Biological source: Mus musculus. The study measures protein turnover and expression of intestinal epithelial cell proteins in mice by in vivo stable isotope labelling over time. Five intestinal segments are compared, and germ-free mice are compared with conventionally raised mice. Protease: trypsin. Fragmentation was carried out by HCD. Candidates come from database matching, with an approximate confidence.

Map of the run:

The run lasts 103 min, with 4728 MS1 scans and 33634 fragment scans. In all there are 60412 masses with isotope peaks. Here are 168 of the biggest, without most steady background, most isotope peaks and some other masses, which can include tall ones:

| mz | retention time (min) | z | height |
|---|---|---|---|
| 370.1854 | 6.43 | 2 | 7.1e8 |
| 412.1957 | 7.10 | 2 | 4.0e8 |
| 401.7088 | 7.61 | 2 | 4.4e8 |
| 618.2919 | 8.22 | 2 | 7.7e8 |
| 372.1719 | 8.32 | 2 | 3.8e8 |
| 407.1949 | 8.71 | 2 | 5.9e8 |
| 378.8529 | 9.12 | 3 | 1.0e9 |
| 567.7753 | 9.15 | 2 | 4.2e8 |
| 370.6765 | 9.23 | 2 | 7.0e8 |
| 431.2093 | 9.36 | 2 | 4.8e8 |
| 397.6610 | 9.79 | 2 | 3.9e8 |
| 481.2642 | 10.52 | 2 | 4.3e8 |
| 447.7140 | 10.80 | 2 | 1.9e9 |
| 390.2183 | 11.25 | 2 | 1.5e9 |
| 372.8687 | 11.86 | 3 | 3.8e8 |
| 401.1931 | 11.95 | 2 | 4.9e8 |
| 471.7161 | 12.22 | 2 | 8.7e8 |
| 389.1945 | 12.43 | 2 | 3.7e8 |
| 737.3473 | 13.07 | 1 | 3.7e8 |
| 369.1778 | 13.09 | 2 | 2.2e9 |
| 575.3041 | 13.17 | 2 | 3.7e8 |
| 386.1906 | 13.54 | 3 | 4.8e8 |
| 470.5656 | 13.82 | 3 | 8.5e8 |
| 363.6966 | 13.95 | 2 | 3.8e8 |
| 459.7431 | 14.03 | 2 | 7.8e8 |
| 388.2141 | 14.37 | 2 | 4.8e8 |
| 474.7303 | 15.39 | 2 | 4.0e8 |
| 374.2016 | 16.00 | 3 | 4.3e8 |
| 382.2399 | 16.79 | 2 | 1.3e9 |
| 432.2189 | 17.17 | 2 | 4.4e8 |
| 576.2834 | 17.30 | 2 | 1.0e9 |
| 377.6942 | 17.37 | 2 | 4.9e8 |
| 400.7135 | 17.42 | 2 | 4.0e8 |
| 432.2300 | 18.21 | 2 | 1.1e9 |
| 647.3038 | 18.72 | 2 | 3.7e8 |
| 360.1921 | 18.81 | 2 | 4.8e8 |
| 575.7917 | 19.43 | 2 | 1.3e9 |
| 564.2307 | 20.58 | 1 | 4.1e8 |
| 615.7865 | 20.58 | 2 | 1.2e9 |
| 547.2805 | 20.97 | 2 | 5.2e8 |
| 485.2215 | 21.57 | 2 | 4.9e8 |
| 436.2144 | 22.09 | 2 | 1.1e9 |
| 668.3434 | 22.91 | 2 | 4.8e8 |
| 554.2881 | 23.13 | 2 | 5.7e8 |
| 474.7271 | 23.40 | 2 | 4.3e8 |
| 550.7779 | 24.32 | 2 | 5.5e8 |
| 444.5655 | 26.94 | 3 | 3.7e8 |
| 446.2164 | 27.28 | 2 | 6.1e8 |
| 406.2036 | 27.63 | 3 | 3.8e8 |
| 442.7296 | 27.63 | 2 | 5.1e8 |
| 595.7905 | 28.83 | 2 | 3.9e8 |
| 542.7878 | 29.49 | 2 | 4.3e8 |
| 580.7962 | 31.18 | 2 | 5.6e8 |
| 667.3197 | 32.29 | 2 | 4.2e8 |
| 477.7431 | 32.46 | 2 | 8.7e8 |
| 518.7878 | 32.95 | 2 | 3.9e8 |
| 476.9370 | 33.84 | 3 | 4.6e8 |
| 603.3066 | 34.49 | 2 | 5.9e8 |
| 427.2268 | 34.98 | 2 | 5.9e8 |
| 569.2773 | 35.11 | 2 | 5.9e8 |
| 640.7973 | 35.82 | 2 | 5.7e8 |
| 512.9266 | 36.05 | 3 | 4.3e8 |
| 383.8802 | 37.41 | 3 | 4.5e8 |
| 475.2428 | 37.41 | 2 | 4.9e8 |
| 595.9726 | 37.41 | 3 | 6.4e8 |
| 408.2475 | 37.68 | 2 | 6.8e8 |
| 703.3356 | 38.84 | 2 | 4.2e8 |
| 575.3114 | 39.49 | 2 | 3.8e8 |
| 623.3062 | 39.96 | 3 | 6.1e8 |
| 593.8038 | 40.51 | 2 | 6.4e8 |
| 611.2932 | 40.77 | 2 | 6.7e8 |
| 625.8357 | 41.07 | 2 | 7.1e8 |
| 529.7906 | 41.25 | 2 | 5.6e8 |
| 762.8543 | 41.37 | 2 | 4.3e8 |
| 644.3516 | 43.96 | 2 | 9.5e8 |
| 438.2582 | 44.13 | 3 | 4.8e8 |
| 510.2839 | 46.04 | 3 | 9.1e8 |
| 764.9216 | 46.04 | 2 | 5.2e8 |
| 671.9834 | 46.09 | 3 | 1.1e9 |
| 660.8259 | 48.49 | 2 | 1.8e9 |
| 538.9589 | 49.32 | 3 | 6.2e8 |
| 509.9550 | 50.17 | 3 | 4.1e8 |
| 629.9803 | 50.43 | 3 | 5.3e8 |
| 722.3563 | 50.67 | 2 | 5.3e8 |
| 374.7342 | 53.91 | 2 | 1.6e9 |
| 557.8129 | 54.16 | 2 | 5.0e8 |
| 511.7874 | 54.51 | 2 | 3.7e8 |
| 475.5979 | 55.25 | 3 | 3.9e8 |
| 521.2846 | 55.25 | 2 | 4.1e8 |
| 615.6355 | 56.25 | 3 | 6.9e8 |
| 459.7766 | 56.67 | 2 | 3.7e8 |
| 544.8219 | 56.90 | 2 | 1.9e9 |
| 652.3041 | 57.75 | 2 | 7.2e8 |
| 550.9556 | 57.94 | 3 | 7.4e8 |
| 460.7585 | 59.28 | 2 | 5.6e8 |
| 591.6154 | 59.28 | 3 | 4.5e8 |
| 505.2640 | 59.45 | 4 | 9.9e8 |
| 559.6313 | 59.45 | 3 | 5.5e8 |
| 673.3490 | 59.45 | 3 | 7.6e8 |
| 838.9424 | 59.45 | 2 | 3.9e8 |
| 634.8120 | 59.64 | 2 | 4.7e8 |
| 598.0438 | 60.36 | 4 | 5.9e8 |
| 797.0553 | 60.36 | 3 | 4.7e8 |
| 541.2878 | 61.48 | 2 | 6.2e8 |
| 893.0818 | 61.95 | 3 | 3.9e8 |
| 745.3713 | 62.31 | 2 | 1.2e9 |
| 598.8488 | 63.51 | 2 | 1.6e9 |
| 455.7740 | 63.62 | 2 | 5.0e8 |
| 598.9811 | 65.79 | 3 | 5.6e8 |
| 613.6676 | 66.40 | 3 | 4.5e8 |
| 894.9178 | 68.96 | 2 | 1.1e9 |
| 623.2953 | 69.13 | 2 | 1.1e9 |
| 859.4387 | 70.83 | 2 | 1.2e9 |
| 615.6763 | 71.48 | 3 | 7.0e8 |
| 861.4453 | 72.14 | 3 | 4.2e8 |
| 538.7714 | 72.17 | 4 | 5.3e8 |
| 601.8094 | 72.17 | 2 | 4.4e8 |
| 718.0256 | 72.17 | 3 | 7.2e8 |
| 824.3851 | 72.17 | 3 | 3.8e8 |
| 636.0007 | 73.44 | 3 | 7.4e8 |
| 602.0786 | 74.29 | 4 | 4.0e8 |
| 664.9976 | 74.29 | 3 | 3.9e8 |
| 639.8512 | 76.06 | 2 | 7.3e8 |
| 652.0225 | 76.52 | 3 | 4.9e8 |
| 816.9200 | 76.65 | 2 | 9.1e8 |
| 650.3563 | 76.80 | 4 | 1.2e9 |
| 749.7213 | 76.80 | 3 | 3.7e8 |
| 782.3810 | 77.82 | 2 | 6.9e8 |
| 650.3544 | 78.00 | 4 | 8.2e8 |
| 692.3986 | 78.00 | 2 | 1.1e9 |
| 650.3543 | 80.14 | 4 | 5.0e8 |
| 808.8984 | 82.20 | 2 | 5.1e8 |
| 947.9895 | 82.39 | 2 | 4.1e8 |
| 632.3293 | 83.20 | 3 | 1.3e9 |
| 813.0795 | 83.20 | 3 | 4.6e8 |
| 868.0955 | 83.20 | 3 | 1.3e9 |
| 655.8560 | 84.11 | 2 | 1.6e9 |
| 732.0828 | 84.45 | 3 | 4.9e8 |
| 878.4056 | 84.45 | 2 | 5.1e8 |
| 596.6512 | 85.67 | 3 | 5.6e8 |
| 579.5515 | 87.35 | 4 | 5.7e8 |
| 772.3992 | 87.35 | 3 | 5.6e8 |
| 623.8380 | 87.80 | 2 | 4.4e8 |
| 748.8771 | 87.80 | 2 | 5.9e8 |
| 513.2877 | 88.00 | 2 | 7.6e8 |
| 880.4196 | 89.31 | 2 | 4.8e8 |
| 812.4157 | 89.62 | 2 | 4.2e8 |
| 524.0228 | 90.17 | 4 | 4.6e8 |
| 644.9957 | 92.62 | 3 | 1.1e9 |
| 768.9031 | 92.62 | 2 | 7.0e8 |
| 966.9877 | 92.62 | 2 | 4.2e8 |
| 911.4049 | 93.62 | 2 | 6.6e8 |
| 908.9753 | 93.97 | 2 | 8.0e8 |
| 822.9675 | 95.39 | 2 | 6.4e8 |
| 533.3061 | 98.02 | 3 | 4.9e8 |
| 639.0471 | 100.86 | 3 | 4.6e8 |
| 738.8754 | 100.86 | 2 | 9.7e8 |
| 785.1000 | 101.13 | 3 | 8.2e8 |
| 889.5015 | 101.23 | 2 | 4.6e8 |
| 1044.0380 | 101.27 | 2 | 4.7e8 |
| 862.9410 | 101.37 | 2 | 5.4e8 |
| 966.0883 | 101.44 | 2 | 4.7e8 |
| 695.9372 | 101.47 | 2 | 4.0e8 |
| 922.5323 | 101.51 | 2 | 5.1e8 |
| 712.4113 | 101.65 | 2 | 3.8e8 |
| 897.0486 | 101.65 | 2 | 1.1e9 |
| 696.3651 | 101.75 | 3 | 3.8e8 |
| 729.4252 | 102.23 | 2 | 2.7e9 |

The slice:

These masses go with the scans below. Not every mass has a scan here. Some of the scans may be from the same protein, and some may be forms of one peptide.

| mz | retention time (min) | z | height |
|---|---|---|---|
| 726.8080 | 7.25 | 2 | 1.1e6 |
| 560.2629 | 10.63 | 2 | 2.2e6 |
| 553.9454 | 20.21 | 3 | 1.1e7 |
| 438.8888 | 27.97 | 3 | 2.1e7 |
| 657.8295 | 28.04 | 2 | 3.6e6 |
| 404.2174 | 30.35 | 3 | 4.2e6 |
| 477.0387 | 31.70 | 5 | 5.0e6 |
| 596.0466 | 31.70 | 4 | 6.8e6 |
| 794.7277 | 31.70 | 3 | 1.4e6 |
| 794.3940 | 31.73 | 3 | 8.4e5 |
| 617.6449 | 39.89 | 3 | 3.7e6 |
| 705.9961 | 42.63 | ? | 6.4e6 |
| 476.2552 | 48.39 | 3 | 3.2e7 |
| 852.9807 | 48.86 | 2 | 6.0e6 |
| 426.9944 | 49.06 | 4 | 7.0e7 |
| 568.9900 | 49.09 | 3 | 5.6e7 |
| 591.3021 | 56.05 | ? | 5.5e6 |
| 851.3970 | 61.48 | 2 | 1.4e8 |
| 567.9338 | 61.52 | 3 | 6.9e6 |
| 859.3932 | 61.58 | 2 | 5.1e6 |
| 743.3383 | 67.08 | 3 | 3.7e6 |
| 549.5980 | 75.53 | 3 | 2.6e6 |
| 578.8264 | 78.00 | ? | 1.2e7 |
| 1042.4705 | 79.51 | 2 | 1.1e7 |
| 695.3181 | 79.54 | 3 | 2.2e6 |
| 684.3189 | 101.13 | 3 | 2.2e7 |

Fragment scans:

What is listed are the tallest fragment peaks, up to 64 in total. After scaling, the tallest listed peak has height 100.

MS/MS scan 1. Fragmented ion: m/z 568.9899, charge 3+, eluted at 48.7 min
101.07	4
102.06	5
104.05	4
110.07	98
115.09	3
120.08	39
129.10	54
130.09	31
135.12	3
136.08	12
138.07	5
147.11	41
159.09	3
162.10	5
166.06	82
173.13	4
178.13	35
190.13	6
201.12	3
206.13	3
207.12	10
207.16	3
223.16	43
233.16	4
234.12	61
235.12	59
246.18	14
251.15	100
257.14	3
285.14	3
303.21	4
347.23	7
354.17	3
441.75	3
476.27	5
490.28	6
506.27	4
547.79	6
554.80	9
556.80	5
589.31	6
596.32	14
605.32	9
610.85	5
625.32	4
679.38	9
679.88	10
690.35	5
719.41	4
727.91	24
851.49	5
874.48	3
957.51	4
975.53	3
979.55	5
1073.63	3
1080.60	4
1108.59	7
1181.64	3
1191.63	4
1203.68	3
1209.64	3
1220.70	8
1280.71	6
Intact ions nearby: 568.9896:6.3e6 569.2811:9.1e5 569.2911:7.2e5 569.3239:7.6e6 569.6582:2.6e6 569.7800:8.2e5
Putative IDs: {"LHPHFSRILQETVK": 0.99}
Protein: Hexokinase HKDC1 (Hkdc1, Q91W97)
Peak labels:
101.07  imm. Q
102.06  imm. E
110.07  imm. H
120.08  imm. F
129.10  y1-H2O
130.09  y1-NH3
147.11  y1
173.13  internal-TV-CO
201.12  internal-TV
207.12  internal-HP-CO
223.16  a2
235.12  internal-HP
246.18  y2
251.15  b2
257.14  internal-HF-CO
285.14  internal-HF
347.23  y3
476.27  y4
610.85  y10^2
625.32  internal-PHFSR
679.38  y11^2
679.88  y11^2 M+1
727.91  y12^2
1073.63  y9
1203.68  y10-NH3
1220.70  y10

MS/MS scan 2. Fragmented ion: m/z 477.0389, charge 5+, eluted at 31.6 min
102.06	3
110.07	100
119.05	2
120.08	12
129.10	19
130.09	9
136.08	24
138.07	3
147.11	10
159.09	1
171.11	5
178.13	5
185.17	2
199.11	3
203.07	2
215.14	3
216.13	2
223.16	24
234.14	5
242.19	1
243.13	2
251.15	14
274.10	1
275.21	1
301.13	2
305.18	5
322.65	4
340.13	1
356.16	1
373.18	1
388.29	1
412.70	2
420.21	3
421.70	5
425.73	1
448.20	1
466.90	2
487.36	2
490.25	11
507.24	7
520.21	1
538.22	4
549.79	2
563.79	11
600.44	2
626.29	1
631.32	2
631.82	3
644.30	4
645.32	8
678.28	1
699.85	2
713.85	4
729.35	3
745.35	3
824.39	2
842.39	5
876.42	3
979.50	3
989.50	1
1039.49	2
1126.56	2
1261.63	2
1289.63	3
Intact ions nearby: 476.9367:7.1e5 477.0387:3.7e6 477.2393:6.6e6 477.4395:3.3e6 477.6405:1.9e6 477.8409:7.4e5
Putative IDs: {"HIVERNTEFYHIPTHSDASK": 0.99}
Protein: PDZ and LIM domain protein 5 (Pdlim5, Q8CI51)
Peak labels:
102.06  imm. E
110.07  imm. H
120.08  imm. F
129.10  y1-H2O
130.09  y1-NH3
136.08  imm. Y
147.11  y1
171.11  internal-PT-CO
199.11  internal-PT
203.07  internal-SD
216.13  y2-H2O
223.16  a2
234.14  y2
251.15  b2
274.10  internal-SDA
301.13  internal-YH
305.18  y3
322.65  y6^2
340.13  internal-HSD
373.18  y7^2
412.70  y8-H2O^2
420.21  y4
421.70  y8^2
425.73  b7^2
448.20  internal-FYH
490.25  b8^2
507.24  y5
538.22  internal-PTHSD
563.79  b9^2
626.29  y6-H2O
644.30  y6
645.32  b10^2
713.85  b11^2
745.35  y7
824.39  y8-H2O
842.39  y8
979.50  b8
1126.56  b9
1261.63  a10
1289.63  b10

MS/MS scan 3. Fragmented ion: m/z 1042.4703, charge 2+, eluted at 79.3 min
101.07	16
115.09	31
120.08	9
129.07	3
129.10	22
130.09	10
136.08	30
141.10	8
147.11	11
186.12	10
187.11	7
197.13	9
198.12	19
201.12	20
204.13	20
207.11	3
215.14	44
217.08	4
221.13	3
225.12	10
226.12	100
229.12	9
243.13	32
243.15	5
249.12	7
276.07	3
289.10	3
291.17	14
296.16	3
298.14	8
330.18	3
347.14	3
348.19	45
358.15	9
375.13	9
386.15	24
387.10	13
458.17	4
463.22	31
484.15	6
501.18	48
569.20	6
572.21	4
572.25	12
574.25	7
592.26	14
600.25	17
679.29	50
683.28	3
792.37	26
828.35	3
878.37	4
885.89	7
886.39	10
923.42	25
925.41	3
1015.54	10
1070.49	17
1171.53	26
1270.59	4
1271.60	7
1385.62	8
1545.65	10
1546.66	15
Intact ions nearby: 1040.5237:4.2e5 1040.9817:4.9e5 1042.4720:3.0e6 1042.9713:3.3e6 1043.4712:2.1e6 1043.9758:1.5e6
Putative IDs: {"ELAPQC(cam)DVTFMLSEDGSGK": 0.99}
Protein: Hexokinase HKDC1 (Hkdc1, Q91W97)
Peak labels:
101.07  imm. Q
120.08  imm. F
129.10  y1-H2O
130.09  y1-NH3
147.11  y1
186.12  y2-H2O
187.11  y2-NH3
198.12  internal-PQ-CO
201.12  internal-VT
204.13  y2
215.14  a2
217.08  internal-SE
221.13  internal-TF-CO
225.12  b2-H2O
226.12  internal-PQ
243.13  b2
249.12  internal-TF
276.07  internal-C(cam)D
289.10  internal-QC(cam)
291.17  y3
296.16  b3-H2O
330.18  y4-H2O
348.19  y4
375.13  internal-C(cam)DV
386.15  internal-PQC(cam)
463.22  y5
501.18  internal-PQC(cam)D
574.25  y6-H2O
592.26  y6
600.25  internal-PQC(cam)DV
679.29  y7
792.37  y8
828.35  y15-H2O^2
885.89  y16^2
886.39  y16^2 M+1
923.42  y9
1070.49  y10
1171.53  y11
1270.59  y12
1385.62  y13
1545.65  y14
1546.66  y14 M+1

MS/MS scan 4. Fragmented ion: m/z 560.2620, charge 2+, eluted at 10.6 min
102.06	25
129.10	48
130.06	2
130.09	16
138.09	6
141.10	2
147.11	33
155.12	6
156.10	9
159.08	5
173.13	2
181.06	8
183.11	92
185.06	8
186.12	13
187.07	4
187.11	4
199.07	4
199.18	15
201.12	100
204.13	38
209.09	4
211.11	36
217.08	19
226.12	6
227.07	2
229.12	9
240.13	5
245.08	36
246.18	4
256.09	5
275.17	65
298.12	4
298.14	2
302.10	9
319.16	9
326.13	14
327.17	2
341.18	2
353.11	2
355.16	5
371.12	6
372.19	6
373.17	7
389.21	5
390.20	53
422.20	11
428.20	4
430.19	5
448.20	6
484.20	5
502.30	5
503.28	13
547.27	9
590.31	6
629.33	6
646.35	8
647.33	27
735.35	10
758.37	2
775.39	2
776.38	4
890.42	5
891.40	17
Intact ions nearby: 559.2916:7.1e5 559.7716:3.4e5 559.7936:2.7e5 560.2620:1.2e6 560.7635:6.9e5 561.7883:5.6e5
Putative IDs: {"EVDEGSLN(deam)AGK": 0.98}
Protein: Hexokinase HKDC1 (Hkdc1, Q91W97)
Peak labels:
102.06  a1
129.10  y1-H2O
130.09  y1-NH3
147.11  y1
159.08  internal-EG-CO
186.12  y2-H2O
187.07  internal-EG
187.11  y2-NH3
201.12  a2
204.13  y2
211.11  b2-H2O
217.08  internal-DE-CO
227.07  internal-DE-H2O
229.12  b2
245.08  internal-DE
275.17  y3
302.10  internal-DEG
326.13  b3-H2O
372.19  y4-H2O
373.17  y4-NH3
390.20  y4
503.28  y5
590.31  y6
629.33  y7-H2O
647.33  y7
758.37  y8-H2O
776.38  y8
891.40  y9

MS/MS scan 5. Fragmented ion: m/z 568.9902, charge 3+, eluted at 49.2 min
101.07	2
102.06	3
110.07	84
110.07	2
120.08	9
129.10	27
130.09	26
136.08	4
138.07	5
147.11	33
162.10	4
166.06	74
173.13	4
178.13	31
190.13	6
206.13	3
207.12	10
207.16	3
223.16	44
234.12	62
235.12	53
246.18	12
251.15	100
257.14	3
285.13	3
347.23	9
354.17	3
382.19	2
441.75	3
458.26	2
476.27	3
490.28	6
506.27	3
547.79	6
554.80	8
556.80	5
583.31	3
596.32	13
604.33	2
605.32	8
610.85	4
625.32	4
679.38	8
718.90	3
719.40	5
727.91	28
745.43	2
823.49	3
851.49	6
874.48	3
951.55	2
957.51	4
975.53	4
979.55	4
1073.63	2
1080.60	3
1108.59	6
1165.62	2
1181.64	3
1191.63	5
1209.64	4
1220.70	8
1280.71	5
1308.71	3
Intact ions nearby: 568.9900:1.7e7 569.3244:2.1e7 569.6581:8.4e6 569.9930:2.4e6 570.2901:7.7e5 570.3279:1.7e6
The same precursor as scan 1. Shared peaks include scan 1's y2, y3, y4, y9, y10, y10^2, y11^2 and y12^2.
Putative IDs: {"LHPHFSRILQETVK": 0.99}
Protein: Hexokinase HKDC1 (Hkdc1, Q91W97)
Peak labels:
101.07  imm. Q
102.06  imm. E
110.07  imm. H
120.08  imm. F
129.10  y1-H2O
130.09  y1-NH3
147.11  y1
207.12  internal-HP-CO
223.16  a2
235.12  internal-HP
246.18  y2
251.15  b2
257.14  internal-HF-CO
285.13  internal-HF
347.23  y3
382.19  internal-PHF
458.26  y4-H2O
476.27  y4
604.33  y5
610.85  y10^2
625.32  internal-PHFSR
679.38  y11^2
718.90  y12-H2O^2
719.40  y12-NH3^2
727.91  y12^2
1073.63  y9
1220.70  y10

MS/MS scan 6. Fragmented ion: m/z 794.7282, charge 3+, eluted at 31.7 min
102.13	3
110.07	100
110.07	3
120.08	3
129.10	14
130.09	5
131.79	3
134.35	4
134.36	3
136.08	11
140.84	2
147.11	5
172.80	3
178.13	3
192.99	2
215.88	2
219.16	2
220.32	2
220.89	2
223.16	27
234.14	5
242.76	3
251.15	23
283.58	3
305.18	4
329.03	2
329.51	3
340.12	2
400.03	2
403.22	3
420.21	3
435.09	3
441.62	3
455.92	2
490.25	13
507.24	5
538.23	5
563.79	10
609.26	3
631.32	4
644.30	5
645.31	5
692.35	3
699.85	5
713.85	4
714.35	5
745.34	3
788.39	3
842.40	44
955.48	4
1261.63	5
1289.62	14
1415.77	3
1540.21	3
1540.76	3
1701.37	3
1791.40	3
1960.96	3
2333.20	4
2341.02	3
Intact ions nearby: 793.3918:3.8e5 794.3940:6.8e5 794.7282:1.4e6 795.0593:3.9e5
Putative IDs: {"HIVERNTEFYHIPTHSDASK selected as M+1": 0.99}
Protein: PDZ and LIM domain protein 5 (Pdlim5, Q8CI51)
Peak labels:
110.07  imm. H
120.08  imm. F
129.10  y1-H2O
130.09  y1-NH3
136.08  imm. Y
147.11  y1
223.16  a2
234.14  y2
251.15  b2
305.18  y3
340.12  internal-HSD
420.21  y4
490.25  b8^2
507.24  y5
538.23  internal-PTHSD
563.79  b9^2
609.26  internal-PTHSDA
644.30  y6
645.31  b10^2
713.85  b11^2
714.35  b11^2 M+1
745.34  y7
788.39  p-H2O^3
842.40  y8
955.48  y9
1261.63  a10
1289.62  b10

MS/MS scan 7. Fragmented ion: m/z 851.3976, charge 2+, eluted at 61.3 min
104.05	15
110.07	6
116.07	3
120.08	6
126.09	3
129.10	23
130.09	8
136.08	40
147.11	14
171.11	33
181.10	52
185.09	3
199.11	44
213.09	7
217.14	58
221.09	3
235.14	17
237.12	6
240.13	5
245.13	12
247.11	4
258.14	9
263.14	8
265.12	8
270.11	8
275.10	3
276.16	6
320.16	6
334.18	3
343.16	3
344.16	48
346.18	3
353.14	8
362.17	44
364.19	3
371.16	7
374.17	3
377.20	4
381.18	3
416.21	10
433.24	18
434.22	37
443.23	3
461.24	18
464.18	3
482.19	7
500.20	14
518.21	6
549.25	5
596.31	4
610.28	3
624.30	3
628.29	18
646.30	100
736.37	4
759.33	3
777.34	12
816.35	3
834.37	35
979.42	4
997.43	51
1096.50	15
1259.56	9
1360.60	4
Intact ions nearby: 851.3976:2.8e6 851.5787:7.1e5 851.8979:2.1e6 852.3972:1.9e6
Putative IDs: {"MLPTYVYGMPDGTEK": 0.99}
Protein: Hexokinase HKDC1 (Hkdc1, Q91W97)
Peak labels:
104.05  imm. M
129.10  y1-H2O
130.09  y1-NH3
136.08  imm. Y
147.11  y1
171.11  internal-PT-CO
181.10  internal-PT-H2O
185.09  internal-PD-CO
199.11  internal-PT
213.09  internal-PD
217.14  a2
221.09  internal-YG
235.14  internal-YV-CO
237.12  internal-TY-CO
245.13  b2
247.11  internal-TY-H2O
258.14  y2-H2O
263.14  internal-YV
265.12  internal-TY
270.11  internal-PDG
276.16  y2
320.16  internal-VYG
344.16  internal-PTY-H2O
346.18  internal-TYV-H2O
362.17  internal-PTY
364.19  internal-TYV
371.16  internal-PDGT
377.20  y3
416.21  y4-H2O
434.22  y4
443.23  b4
461.24  internal-PTYV
500.20  internal-PDGTE
549.25  y5
624.30  internal-PTYVY
628.29  y6-H2O
646.30  y6
759.33  y7-H2O
777.34  y7
816.35  y8-H2O
834.37  y8
979.42  y9-H2O
997.43  y9
1096.50  y10
1259.56  y11
1360.60  y12

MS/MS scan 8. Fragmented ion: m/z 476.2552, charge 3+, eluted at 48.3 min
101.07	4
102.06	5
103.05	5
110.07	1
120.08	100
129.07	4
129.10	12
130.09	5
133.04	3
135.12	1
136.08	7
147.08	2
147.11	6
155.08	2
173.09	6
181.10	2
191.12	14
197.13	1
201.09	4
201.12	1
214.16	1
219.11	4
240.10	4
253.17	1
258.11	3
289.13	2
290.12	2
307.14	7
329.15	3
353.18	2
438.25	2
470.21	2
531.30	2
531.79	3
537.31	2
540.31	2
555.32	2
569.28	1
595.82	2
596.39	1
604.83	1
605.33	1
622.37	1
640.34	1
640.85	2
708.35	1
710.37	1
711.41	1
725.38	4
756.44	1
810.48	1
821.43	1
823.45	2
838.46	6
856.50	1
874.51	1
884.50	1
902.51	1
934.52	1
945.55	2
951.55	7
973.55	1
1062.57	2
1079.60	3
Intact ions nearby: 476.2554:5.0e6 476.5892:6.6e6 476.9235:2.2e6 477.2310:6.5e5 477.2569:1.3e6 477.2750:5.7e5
Putative IDs: {"FAEQLIRVYC(cam)K": 0.99}
Protein: Deoxynucleoside triphosphate triphosphohydrolase SAMHD1 (Samhd1, Q60710)
Peak labels:
101.07  imm. Q
102.06  imm. E
120.08  imm. F
129.10  y1-H2O
130.09  y1-NH3
133.04  imm. C(cam)
136.08  imm. Y
147.11  y1
173.09  internal-AE-CO
191.12  a2
201.09  internal-AE
219.11  b2
240.10  internal-EQ-H2O
258.11  internal-EQ
289.13  y2-H2O
290.12  y2-NH3
307.14  y2
329.15  internal-AEQ
470.21  y3
531.79  y8-NH3^2
540.31  y8^2
569.28  y4
595.82  y9-H2O^2
604.83  y9^2
605.33  y9^2 M+1
640.34  y10^2
640.85  y10^2 M+1
708.35  y5-NH3
725.38  y5
821.43  y6-NH3
838.46  y6
934.52  y7-NH3
951.55  y7
1062.57  y8-NH3
1079.60  y8

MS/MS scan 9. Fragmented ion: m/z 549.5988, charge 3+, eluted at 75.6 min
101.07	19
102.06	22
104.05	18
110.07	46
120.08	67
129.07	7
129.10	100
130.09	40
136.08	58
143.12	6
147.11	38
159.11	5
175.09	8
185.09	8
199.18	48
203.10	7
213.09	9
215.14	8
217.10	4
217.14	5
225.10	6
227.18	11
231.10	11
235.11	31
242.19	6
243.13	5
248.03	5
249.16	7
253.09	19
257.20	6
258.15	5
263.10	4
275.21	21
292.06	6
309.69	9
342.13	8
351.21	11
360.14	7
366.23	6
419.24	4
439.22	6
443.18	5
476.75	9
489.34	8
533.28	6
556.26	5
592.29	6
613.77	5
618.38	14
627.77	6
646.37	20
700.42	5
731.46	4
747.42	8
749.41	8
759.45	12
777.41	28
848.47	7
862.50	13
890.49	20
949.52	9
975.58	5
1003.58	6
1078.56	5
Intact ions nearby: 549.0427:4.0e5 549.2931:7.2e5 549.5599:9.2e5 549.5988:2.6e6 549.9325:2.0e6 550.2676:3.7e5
Putative IDs: {"DFDHYIRFC(cam)FVK": 0.90}
Protein: Kynurenine--oxoglutarate transaminase 1 (Kyat1, Q8BTY1)
Peak labels:
110.07  imm. H
120.08  imm. F
129.10  y1-H2O
130.09  y1-NH3
136.08  imm. Y
147.11  y1
235.11  a2
263.10  b2
476.75  y7-NH3^2
627.77  b9^2
Likely co-fragmented peptide: ILYVRNLMIETTEETIKK (4+), giving b2 227.18, y2 275.21, y4 489.34, y6 747.42, b6 759.45, y7 848.47, y8 949.52, b8 1003.58, y9 1078.56

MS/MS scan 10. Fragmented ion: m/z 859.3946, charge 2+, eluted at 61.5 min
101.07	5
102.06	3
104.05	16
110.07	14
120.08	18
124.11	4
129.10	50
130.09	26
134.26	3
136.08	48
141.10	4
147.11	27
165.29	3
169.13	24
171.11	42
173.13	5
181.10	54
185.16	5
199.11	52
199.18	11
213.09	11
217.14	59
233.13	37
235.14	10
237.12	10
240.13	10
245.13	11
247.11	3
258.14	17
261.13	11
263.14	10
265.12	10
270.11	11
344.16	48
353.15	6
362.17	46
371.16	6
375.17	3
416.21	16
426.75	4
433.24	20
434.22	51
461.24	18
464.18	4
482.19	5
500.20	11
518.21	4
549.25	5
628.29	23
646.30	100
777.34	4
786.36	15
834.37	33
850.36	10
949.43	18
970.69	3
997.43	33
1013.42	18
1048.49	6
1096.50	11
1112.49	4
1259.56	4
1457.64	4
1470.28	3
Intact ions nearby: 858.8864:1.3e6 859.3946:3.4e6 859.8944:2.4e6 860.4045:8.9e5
Against scan 7, this peptide measures about 15.99 Da heavier. Recurring here: scan 7's y4, y5, y6, y7, y8, y9, y10 and y11. Moved by the same mass: that scan's b2 to 261.13.
Putative IDs: {"M(ox)LPTYVYGMPDGTEK": 0.90, "M(ox)LTPYVYGMPDGTEK": 0.05}
Protein: Hexokinase HKDC1 (Hkdc1, Q91W97)
Peak labels for the first candidate:
102.06  imm. E
104.05  imm. M
129.10  y1-H2O
130.09  y1-NH3
136.08  imm. Y
147.11  y1
171.11  internal-PT-CO
181.10  internal-PT-H2O
199.11  internal-PT
213.09  internal-PD
233.13  a2
235.14  internal-YV-CO
237.12  internal-TY-CO
247.11  internal-TY-H2O
258.14  y2-H2O
261.13  b2
263.14  internal-YV
265.12  internal-TY
270.11  internal-PDG
344.16  internal-PTY-H2O
362.17  internal-PTY
371.16  internal-PDGT
416.21  y4-H2O
434.22  y4
461.24  internal-PTYV
500.20  internal-PDGTE
549.25  y5
628.29  y6-H2O
646.30  y6
777.34  y7
834.37  y8
997.43  y9
1096.50  y10
1259.56  y11

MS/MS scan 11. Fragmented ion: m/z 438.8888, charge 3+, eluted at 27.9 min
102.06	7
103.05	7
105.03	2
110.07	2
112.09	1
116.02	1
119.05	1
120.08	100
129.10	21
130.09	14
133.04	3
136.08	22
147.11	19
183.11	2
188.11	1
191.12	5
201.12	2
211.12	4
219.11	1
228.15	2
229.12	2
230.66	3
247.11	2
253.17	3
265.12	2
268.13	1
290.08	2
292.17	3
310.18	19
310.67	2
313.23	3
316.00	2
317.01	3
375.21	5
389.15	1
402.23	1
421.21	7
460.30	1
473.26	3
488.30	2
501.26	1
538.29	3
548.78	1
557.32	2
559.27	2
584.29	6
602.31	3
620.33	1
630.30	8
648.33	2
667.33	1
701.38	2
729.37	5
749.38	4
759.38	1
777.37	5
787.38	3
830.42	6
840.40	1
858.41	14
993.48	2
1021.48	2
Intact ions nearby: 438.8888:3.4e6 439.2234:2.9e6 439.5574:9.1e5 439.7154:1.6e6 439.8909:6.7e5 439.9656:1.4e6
Putative IDs: {"FARIC(cam)EVEYK": 0.99}
Protein: Deoxynucleoside triphosphate triphosphohydrolase SAMHD1 (Samhd1, Q60710)
Peak labels:
102.06  imm. E
112.09  imm. R-NH3
120.08  imm. F
129.10  y1-H2O
130.09  y1-NH3
133.04  imm. C(cam)
136.08  imm. Y
147.11  y1
188.11  b3^2
191.12  a2
201.12  internal-EV-CO
219.11  b2
228.15  internal-AR
229.12  internal-EV
290.08  internal-C(cam)E
292.17  y2-H2O
310.18  y2
375.21  b3
389.15  internal-C(cam)EV
421.21  y3-H2O
460.30  a4
488.30  b4
501.26  internal-ARIC(cam)
538.29  y4
548.78  y8^2
559.27  internal-RIC(cam)E
584.29  y9^2
620.33  a5
648.33  b5
667.33  y5
749.38  a6
777.37  b6

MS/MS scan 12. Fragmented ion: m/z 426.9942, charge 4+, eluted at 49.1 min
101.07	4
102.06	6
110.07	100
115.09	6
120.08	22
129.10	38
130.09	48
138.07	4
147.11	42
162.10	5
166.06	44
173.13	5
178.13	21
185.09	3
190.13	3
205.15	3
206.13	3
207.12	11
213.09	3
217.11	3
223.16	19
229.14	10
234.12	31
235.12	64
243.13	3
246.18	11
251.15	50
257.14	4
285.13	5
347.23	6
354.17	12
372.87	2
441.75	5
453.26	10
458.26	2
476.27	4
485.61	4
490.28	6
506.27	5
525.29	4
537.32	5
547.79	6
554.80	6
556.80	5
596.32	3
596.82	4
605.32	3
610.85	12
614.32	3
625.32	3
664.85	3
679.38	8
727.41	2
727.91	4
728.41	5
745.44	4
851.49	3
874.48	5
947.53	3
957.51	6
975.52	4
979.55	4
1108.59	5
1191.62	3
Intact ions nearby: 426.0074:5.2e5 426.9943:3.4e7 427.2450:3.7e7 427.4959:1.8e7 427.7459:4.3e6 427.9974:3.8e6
The same neutral mass as scan 1, at another charge and at about the same time. Shared peaks include that scan's b2, y1, y2, y3, y4, y10^2, y11^2 and y12^2.
Putative IDs: {"LHPHFSRILQETVK": 0.99}
Protein: Hexokinase HKDC1 (Hkdc1, Q91W97)
Peak labels:
101.07  imm. Q
102.06  imm. E
110.07  imm. H
120.08  imm. F
129.10  y1-H2O
130.09  y1-NH3
147.11  y1
207.12  internal-HP-CO
223.16  a2
235.12  internal-HP
243.13  b4^2
246.18  y2
251.15  b2
257.14  internal-HF-CO
285.13  internal-HF
347.23  y3
453.26  y11^3
458.26  y4-H2O
476.27  y4
485.61  y12^3
537.32  y9^2
610.85  y10^2
614.32  b5-H2O
625.32  internal-PHFSR
679.38  y11^2
727.91  y12^2
728.41  y12^2 M+1

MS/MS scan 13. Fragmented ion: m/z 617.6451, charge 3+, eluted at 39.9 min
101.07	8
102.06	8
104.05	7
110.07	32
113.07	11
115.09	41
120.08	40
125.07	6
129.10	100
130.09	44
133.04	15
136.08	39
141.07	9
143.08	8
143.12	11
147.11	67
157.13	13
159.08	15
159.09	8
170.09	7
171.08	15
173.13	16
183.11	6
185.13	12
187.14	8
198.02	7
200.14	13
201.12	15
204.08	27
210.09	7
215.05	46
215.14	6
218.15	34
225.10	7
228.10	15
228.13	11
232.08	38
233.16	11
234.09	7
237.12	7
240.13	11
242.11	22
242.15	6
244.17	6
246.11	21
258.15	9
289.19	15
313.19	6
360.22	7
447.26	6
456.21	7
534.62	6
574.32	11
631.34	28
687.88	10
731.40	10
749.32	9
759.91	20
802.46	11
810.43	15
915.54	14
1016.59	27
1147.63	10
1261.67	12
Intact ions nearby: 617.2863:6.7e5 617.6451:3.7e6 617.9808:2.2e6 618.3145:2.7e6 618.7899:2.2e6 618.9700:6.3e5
Putative IDs: {"AC(cam)TGSLNMTLQRASAAAK": 0.99}
Protein: PDZ and LIM domain protein 5 (Pdlim5, Q8CI51)
Peak labels:
101.07  imm. Q
104.05  imm. M
129.10  y1-H2O
130.09  y1-NH3
133.04  imm. C(cam)
147.11  y1
200.14  y2-H2O
201.12  y2-NH3
204.08  a2
218.15  y2
228.10  internal-TGS-H2O
232.08  b2
240.13  internal-GSL-H2O
246.11  internal-TGS
258.15  internal-GSL
289.19  y3
360.22  y4
447.26  y5
574.32  y11^2
631.34  y12^2
687.88  y13^2
731.40  y14^2
759.91  y15^2
802.46  y8
810.43  y16^2
915.54  y9
1016.59  y10
1147.63  y11
1261.67  y12

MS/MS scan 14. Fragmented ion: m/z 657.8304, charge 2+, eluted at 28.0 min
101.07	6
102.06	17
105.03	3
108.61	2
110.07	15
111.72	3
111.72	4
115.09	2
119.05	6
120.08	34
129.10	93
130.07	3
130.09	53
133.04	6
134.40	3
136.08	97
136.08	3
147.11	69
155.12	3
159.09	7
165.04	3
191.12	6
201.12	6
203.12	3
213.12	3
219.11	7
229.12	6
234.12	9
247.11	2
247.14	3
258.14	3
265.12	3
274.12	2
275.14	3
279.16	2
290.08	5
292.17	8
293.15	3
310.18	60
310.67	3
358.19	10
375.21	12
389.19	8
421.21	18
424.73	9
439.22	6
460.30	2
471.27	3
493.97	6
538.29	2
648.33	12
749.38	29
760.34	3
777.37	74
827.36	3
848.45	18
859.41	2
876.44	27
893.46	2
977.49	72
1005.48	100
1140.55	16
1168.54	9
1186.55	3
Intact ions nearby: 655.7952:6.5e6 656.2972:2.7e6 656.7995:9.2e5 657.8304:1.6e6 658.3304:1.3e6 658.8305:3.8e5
Same neutral mass as scan 11, at another charge and at about the same time. The peaks in common include scan 11's b2, b3, b5, b6, y1, y2 and y4.
Putative IDs: {"FARIC(cam)EVEYK": 0.99}
Protein: Deoxynucleoside triphosphate triphosphohydrolase SAMHD1 (Samhd1, Q60710)
Peak labels:
102.06  imm. E
120.08  imm. F
129.10  y1-H2O
130.09  y1-NH3
133.04  imm. C(cam)
136.08  imm. Y
147.11  y1
191.12  a2
201.12  internal-EV-CO
219.11  b2
229.12  internal-EV
274.12  internal-IC(cam)
290.08  internal-C(cam)E
292.17  y2-H2O
293.15  y2-NH3
310.18  y2
358.19  b3-NH3
375.21  b3
389.19  b6^2
421.21  y3-H2O
439.22  y3
471.27  b4-NH3
538.29  y4
648.33  b5
749.38  a6
760.34  b6-NH3
777.37  b6
827.36  y6
848.45  a7
859.41  b7-NH3
876.44  b7
977.49  a8
1005.48  b8
1140.55  a9
1168.54  b9

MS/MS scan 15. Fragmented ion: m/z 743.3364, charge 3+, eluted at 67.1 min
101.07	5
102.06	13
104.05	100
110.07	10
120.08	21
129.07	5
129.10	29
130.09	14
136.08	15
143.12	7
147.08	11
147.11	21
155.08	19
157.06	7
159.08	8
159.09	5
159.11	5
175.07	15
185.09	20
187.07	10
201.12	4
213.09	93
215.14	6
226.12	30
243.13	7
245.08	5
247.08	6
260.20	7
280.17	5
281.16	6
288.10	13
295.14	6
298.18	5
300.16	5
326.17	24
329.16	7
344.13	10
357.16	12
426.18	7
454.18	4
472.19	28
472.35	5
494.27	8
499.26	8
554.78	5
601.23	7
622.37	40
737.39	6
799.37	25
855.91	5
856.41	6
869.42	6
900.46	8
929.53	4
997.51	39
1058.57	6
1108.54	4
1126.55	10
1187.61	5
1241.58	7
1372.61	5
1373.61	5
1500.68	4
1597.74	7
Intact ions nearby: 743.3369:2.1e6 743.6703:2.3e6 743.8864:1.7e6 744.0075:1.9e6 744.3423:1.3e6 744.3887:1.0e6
Putative IDs: {"SSMPDLPGAMDEPYDTRFAK": 0.99}
Protein: Kynurenine--oxoglutarate transaminase 1 (Kyat1, Q8BTY1)
Peak labels:
101.07  internal-GA-CO
102.06  imm. E
104.05  imm. M
120.08  imm. F
129.07  internal-GA
129.10  y1-H2O
130.09  y1-NH3
136.08  imm. Y
147.08  a2
147.11  y1
155.08  internal-PG
157.06  b2-H2O
175.07  b2
185.09  internal-PD-CO
201.12  y2-NH3
213.09  internal-PD
226.12  internal-PGA
245.08  internal-DE
247.08  internal-MD
288.10  b3-H2O
326.17  internal-PDL
344.13  internal-MPD
357.16  internal-PGAM
472.19  internal-PGAMD
499.26  y8^2
554.78  y9-H2O^2
601.23  internal-PGAMDE
622.37  y5
737.39  y6
799.37  y14^2
855.91  y15^2
856.41  y15^2 M+1
900.46  y7
997.51  y8
1108.54  y9-H2O
1126.55  y9
1241.58  y10
1500.68  y13
1597.74  y14

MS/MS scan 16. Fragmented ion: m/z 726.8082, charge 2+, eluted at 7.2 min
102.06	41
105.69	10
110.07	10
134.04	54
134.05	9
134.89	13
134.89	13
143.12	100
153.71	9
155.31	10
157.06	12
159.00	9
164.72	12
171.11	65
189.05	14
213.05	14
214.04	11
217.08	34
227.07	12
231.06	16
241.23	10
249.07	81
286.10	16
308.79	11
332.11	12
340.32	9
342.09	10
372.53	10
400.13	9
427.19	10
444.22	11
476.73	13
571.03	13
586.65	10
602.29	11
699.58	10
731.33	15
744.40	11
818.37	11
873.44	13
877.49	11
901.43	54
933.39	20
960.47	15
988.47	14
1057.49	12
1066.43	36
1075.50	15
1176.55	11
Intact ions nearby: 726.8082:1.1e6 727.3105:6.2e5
Putative IDs: {"VATDARSAESSEDD": 0.99}
Protein: NKAP domain containing 1 (Nkapd1, E9PUQ3)
Peak labels:
102.06  imm. E
134.04  y1
143.12  a2
171.11  b2
217.08  internal-TD
231.06  y2-H2O
249.07  y2
332.11  internal-SED
444.22  internal-TDAR
873.44  a9
901.43  b9
960.47  a10
988.47  b10
1057.49  b11-H2O
1066.43  y10
1075.50  b11

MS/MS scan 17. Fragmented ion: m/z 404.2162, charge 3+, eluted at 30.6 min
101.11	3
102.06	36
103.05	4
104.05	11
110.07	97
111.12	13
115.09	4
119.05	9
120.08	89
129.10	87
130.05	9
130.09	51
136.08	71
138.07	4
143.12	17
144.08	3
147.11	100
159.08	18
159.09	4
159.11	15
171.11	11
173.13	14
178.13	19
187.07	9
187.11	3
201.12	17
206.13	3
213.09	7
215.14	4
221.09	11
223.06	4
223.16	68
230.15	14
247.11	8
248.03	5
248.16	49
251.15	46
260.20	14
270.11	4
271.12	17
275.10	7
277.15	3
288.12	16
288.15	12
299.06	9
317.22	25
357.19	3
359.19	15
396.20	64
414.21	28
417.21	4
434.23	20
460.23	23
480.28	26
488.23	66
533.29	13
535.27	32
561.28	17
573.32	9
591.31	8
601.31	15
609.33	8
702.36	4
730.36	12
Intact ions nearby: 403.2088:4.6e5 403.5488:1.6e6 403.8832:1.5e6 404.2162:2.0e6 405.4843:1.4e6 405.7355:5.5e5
Putative IDs: {"MRAELEYGLK selected as M+1": 0.99}
Protein: Hexokinase HKDC1 (Hkdc1, Q91W97)
Peak labels:
101.11  imm. K
102.06  imm. E
104.05  imm. M
129.10  y1-H2O
130.09  y1-NH3
136.08  imm. Y
147.11  y1
159.11  y3^2
260.20  y2
271.12  b2-NH3
288.15  b2
317.22  y3
357.19  internal-RAE
460.23  a4
480.28  y4
488.23  b4
573.32  a5
591.31  y5-H2O
601.31  b5
609.33  y5
702.36  a6
730.36  b6

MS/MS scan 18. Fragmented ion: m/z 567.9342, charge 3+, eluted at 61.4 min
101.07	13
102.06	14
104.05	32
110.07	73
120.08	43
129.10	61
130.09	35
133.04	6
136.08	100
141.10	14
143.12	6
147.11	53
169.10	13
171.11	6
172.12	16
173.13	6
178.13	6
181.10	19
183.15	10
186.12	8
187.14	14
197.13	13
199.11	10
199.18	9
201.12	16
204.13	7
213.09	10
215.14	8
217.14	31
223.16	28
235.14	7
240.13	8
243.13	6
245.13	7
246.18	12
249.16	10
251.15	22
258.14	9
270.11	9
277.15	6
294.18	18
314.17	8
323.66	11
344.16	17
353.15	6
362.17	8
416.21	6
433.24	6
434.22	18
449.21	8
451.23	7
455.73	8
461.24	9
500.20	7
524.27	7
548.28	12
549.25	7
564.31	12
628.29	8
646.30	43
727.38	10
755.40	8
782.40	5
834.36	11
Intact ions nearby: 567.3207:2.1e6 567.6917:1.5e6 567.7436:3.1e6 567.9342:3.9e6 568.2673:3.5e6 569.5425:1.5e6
The same neutral mass as scan 7, in a different charge state and at about the same time. Shared peaks include scan 7's b2, y1, y4, y5, y6 and y8.
Putative IDs: {"MLPTYVYGMPDGTEK": 0.90}
Protein: Hexokinase HKDC1 (Hkdc1, Q91W97)
Peak labels:
102.06  imm. E
104.05  imm. M
129.10  y1-H2O
130.09  y1-NH3
136.08  imm. Y
147.11  y1
217.14  a2
245.13  b2
258.14  y2-H2O
270.11  internal-PDG
323.66  y6^2
344.16  internal-PTY-H2O
362.17  internal-PTY
416.21  y4-H2O
434.22  y4
461.24  internal-PTYV
500.20  internal-PDGTE
549.25  y5
628.29  y6-H2O
646.30  y6
834.36  y8

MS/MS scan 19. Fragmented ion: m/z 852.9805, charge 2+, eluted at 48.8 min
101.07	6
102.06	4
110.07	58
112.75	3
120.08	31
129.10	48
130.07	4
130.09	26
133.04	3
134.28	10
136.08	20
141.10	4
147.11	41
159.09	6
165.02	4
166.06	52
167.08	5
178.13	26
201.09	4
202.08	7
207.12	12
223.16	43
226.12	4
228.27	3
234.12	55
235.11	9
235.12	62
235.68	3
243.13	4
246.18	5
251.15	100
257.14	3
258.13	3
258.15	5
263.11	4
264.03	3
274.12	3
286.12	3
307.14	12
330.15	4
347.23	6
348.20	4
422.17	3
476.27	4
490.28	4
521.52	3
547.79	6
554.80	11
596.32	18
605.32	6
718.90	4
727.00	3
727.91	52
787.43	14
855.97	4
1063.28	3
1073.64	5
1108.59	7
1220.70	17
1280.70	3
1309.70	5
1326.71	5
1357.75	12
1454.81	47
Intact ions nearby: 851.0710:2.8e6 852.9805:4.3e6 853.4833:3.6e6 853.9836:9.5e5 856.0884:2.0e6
Same neutral mass as scan 12, in a different charge state and at about the same time. The peaks in common include scan 12's b2, y1, y2, y3, y4 and y12^2.
Putative IDs: {"LHPHFSRILQETVK": 0.99}
Protein: Hexokinase HKDC1 (Hkdc1, Q91W97)
Peak labels:
101.07  imm. Q
102.06  imm. E
110.07  imm. H
120.08  imm. F
129.10  y1-H2O
130.09  y1-NH3
147.11  y1
207.12  internal-HP-CO
223.16  a2
235.11  internal-FS
235.12  internal-HP
246.18  y2
251.15  b2
347.23  y3
348.20  b3
476.27  y4
718.90  y12-H2O^2
727.91  y12^2
787.43  y13-H2O^2
1073.64  y9
1220.70  y10
1357.75  y11
1454.81  y12

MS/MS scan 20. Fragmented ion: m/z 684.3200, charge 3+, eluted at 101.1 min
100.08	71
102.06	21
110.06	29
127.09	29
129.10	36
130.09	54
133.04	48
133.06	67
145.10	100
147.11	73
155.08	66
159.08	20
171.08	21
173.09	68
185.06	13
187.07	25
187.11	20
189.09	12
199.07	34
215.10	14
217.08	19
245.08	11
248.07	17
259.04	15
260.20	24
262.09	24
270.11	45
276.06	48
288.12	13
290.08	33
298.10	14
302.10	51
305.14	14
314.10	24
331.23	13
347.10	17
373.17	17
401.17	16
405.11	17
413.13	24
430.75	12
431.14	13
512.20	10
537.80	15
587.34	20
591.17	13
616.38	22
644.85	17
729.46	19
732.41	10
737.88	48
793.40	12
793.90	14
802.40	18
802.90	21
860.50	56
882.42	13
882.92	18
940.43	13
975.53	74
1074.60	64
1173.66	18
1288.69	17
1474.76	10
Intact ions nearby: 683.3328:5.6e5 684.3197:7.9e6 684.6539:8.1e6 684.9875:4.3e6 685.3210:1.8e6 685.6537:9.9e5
Putative IDs: {"ATDC(cam)EGEDVVDMLREAIK": 0.99}
Protein: Hexokinase HKDC1 (Hkdc1, Q91W97)
Peak labels:
102.06  imm. E
129.10  y1-H2O
130.09  y1-NH3
133.04  imm. C(cam)
145.10  a2
147.11  y1
155.08  b2-H2O
159.08  internal-EG-CO
173.09  b2
187.07  internal-EG
187.11  internal-DV-CO
189.09  internal-TD-CO
199.07  internal-TD-H2O
215.10  internal-DV
217.08  internal-TD
245.08  internal-ED
248.07  internal-DC(cam)-CO
260.20  y2
262.09  internal-C(cam)E-CO
270.11  b3-H2O
276.06  internal-DC(cam)
288.12  b3
290.08  internal-C(cam)E
302.10  internal-GED
331.23  y3
347.10  internal-C(cam)EG
401.17  internal-GEDV
405.11  internal-DC(cam)E
430.75  y7^2
431.14  internal-EGED
537.80  y9^2
587.34  y10^2
616.38  y5
644.85  y11^2
729.46  y6
737.88  y13^2
793.40  y14-H2O^2
793.90  y14-H2O^2 M+1
802.40  y14^2
802.90  y14^2 M+1
860.50  y7
882.42  y15^2
882.92  y15^2 M+1
975.53  y8
1074.60  y9
1173.66  y10
1288.69  y11
1474.76  y13

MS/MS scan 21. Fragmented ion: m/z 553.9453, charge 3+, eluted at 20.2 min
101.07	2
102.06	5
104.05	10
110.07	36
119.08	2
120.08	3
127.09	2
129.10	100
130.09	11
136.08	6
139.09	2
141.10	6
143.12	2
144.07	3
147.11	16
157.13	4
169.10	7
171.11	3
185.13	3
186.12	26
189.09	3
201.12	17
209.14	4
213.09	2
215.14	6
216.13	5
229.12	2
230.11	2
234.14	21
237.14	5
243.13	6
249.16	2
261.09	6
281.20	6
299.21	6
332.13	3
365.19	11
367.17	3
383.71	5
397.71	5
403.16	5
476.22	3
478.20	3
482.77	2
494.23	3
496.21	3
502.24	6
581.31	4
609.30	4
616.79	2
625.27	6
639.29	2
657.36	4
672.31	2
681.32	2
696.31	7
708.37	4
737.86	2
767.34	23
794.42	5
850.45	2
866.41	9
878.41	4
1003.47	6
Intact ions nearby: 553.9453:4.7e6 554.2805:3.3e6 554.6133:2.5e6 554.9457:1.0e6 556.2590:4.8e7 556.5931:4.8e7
Putative IDs: {"GKIETQHVAAMEMSK": 0.99}
Protein: Hexokinase HKDC1 (Hkdc1, Q91W97)
Peak labels:
101.07  imm. Q
102.06  imm. E
104.05  imm. M
110.07  imm. H
129.10  y1-H2O
130.09  y1-NH3
141.10  b3-H2O^2
143.12  internal-VA-CO
147.11  y1
169.10  b2-NH3
171.11  internal-VA
186.12  b2
209.14  internal-HV-CO
215.14  internal-IE-CO
216.13  y2-H2O
230.11  internal-TQ
234.14  y2
237.14  internal-HV
243.13  internal-IE
261.09  internal-ME
281.20  b3-H2O
299.21  b3
332.13  internal-AME
365.19  y3
367.17  internal-TQH
397.71  b7^2
403.16  internal-AAME
476.22  y4-H2O
482.77  b9^2
494.23  y4
496.21  internal-ETQH
502.24  y9^2
616.79  y11^2
625.27  y5
657.36  b6
672.31  y12-H2O^2
681.32  y12^2
696.31  y6
737.86  y13^2
767.34  y7
794.42  b7
866.41  y8
1003.47  y9

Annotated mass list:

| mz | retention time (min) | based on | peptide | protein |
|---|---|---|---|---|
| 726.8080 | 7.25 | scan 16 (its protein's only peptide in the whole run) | VATDARSAESSEDD | Nkapd1 (rests on one peptide) |
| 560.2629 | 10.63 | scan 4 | EVDEGSLN(deam)AGK | Hkdc1 |
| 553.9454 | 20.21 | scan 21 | GKIETQHVAAMEMSK | Hkdc1 |
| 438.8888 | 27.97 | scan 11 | FARIC(cam)EVEYK | Samhd1 |
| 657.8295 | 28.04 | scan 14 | FARIC(cam)EVEYK | Samhd1 |
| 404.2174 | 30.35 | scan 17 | MRAELEYGLK selected as M+1 | Hkdc1 |
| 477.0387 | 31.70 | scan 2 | HIVERNTEFYHIPTHSDASK | Pdlim5 |
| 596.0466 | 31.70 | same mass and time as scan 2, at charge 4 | HIVERNTEFYHIPTHSDASK | Pdlim5 |
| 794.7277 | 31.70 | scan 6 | HIVERNTEFYHIPTHSDASK selected as M+1 | Pdlim5 |
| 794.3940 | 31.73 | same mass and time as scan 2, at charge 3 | HIVERNTEFYHIPTHSDASK | Pdlim5 |
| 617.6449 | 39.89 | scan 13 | AC(cam)TGSLNMTLQRASAAAK | Pdlim5 |
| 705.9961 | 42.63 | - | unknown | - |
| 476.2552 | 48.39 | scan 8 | FAEQLIRVYC(cam)K | Samhd1 |
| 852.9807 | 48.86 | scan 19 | LHPHFSRILQETVK | Hkdc1 |
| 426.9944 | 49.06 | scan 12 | LHPHFSRILQETVK | Hkdc1 |
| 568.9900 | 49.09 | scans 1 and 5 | LHPHFSRILQETVK | Hkdc1 |
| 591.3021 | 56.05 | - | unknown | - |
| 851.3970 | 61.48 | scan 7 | MLPTYVYGMPDGTEK | Hkdc1 |
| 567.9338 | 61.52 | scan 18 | MLPTYVYGMPDGTEK | Hkdc1 |
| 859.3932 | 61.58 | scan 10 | M(ox)LPTYVYGMPDGTEK | Hkdc1 |
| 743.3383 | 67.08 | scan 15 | SSMPDLPGAMDEPYDTRFAK | Kyat1 |
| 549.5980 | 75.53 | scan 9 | DFDHYIRFC(cam)FVK | Kyat1 |
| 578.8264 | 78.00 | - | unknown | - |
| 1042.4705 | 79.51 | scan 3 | ELAPQC(cam)DVTFMLSEDGSGK | Hkdc1 |
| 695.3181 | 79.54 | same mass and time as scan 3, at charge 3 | ELAPQC(cam)DVTFMLSEDGSGK | Hkdc1 |
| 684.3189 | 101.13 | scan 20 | ATDC(cam)EGEDVVDMLREAIK | Hkdc1 |

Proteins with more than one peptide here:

- Scans 1, 3, 4, 5, 7, 10, 12, 17, 18, 19, 20 and 21: 7 peptides of Hexokinase HKDC1 (Hkdc1, Q91W97). These scans cover residues 332-346, 491-500, 511-525, 622-639, 725-735 and 864-896 of its 915 residues.
- Scans 2, 6 and 13: 2 peptides of PDZ and LIM domain protein 5 (Pdlim5, Q8CI51). These scans cover residues 72-89 and 242-261 of its 591 residues.
- Scans 8, 11 and 14: 2 peptides of Deoxynucleoside triphosphate triphosphohydrolase SAMHD1 (Samhd1, Q60710). These scans cover residues 369-378 and 587-597 of its 658 residues.
- Scans 9 and 15: 2 peptides of Kynurenine--oxoglutarate transaminase 1 (Kyat1, Q8BTY1). These scans cover residues 349-368 and 392-403 of its 424 residues.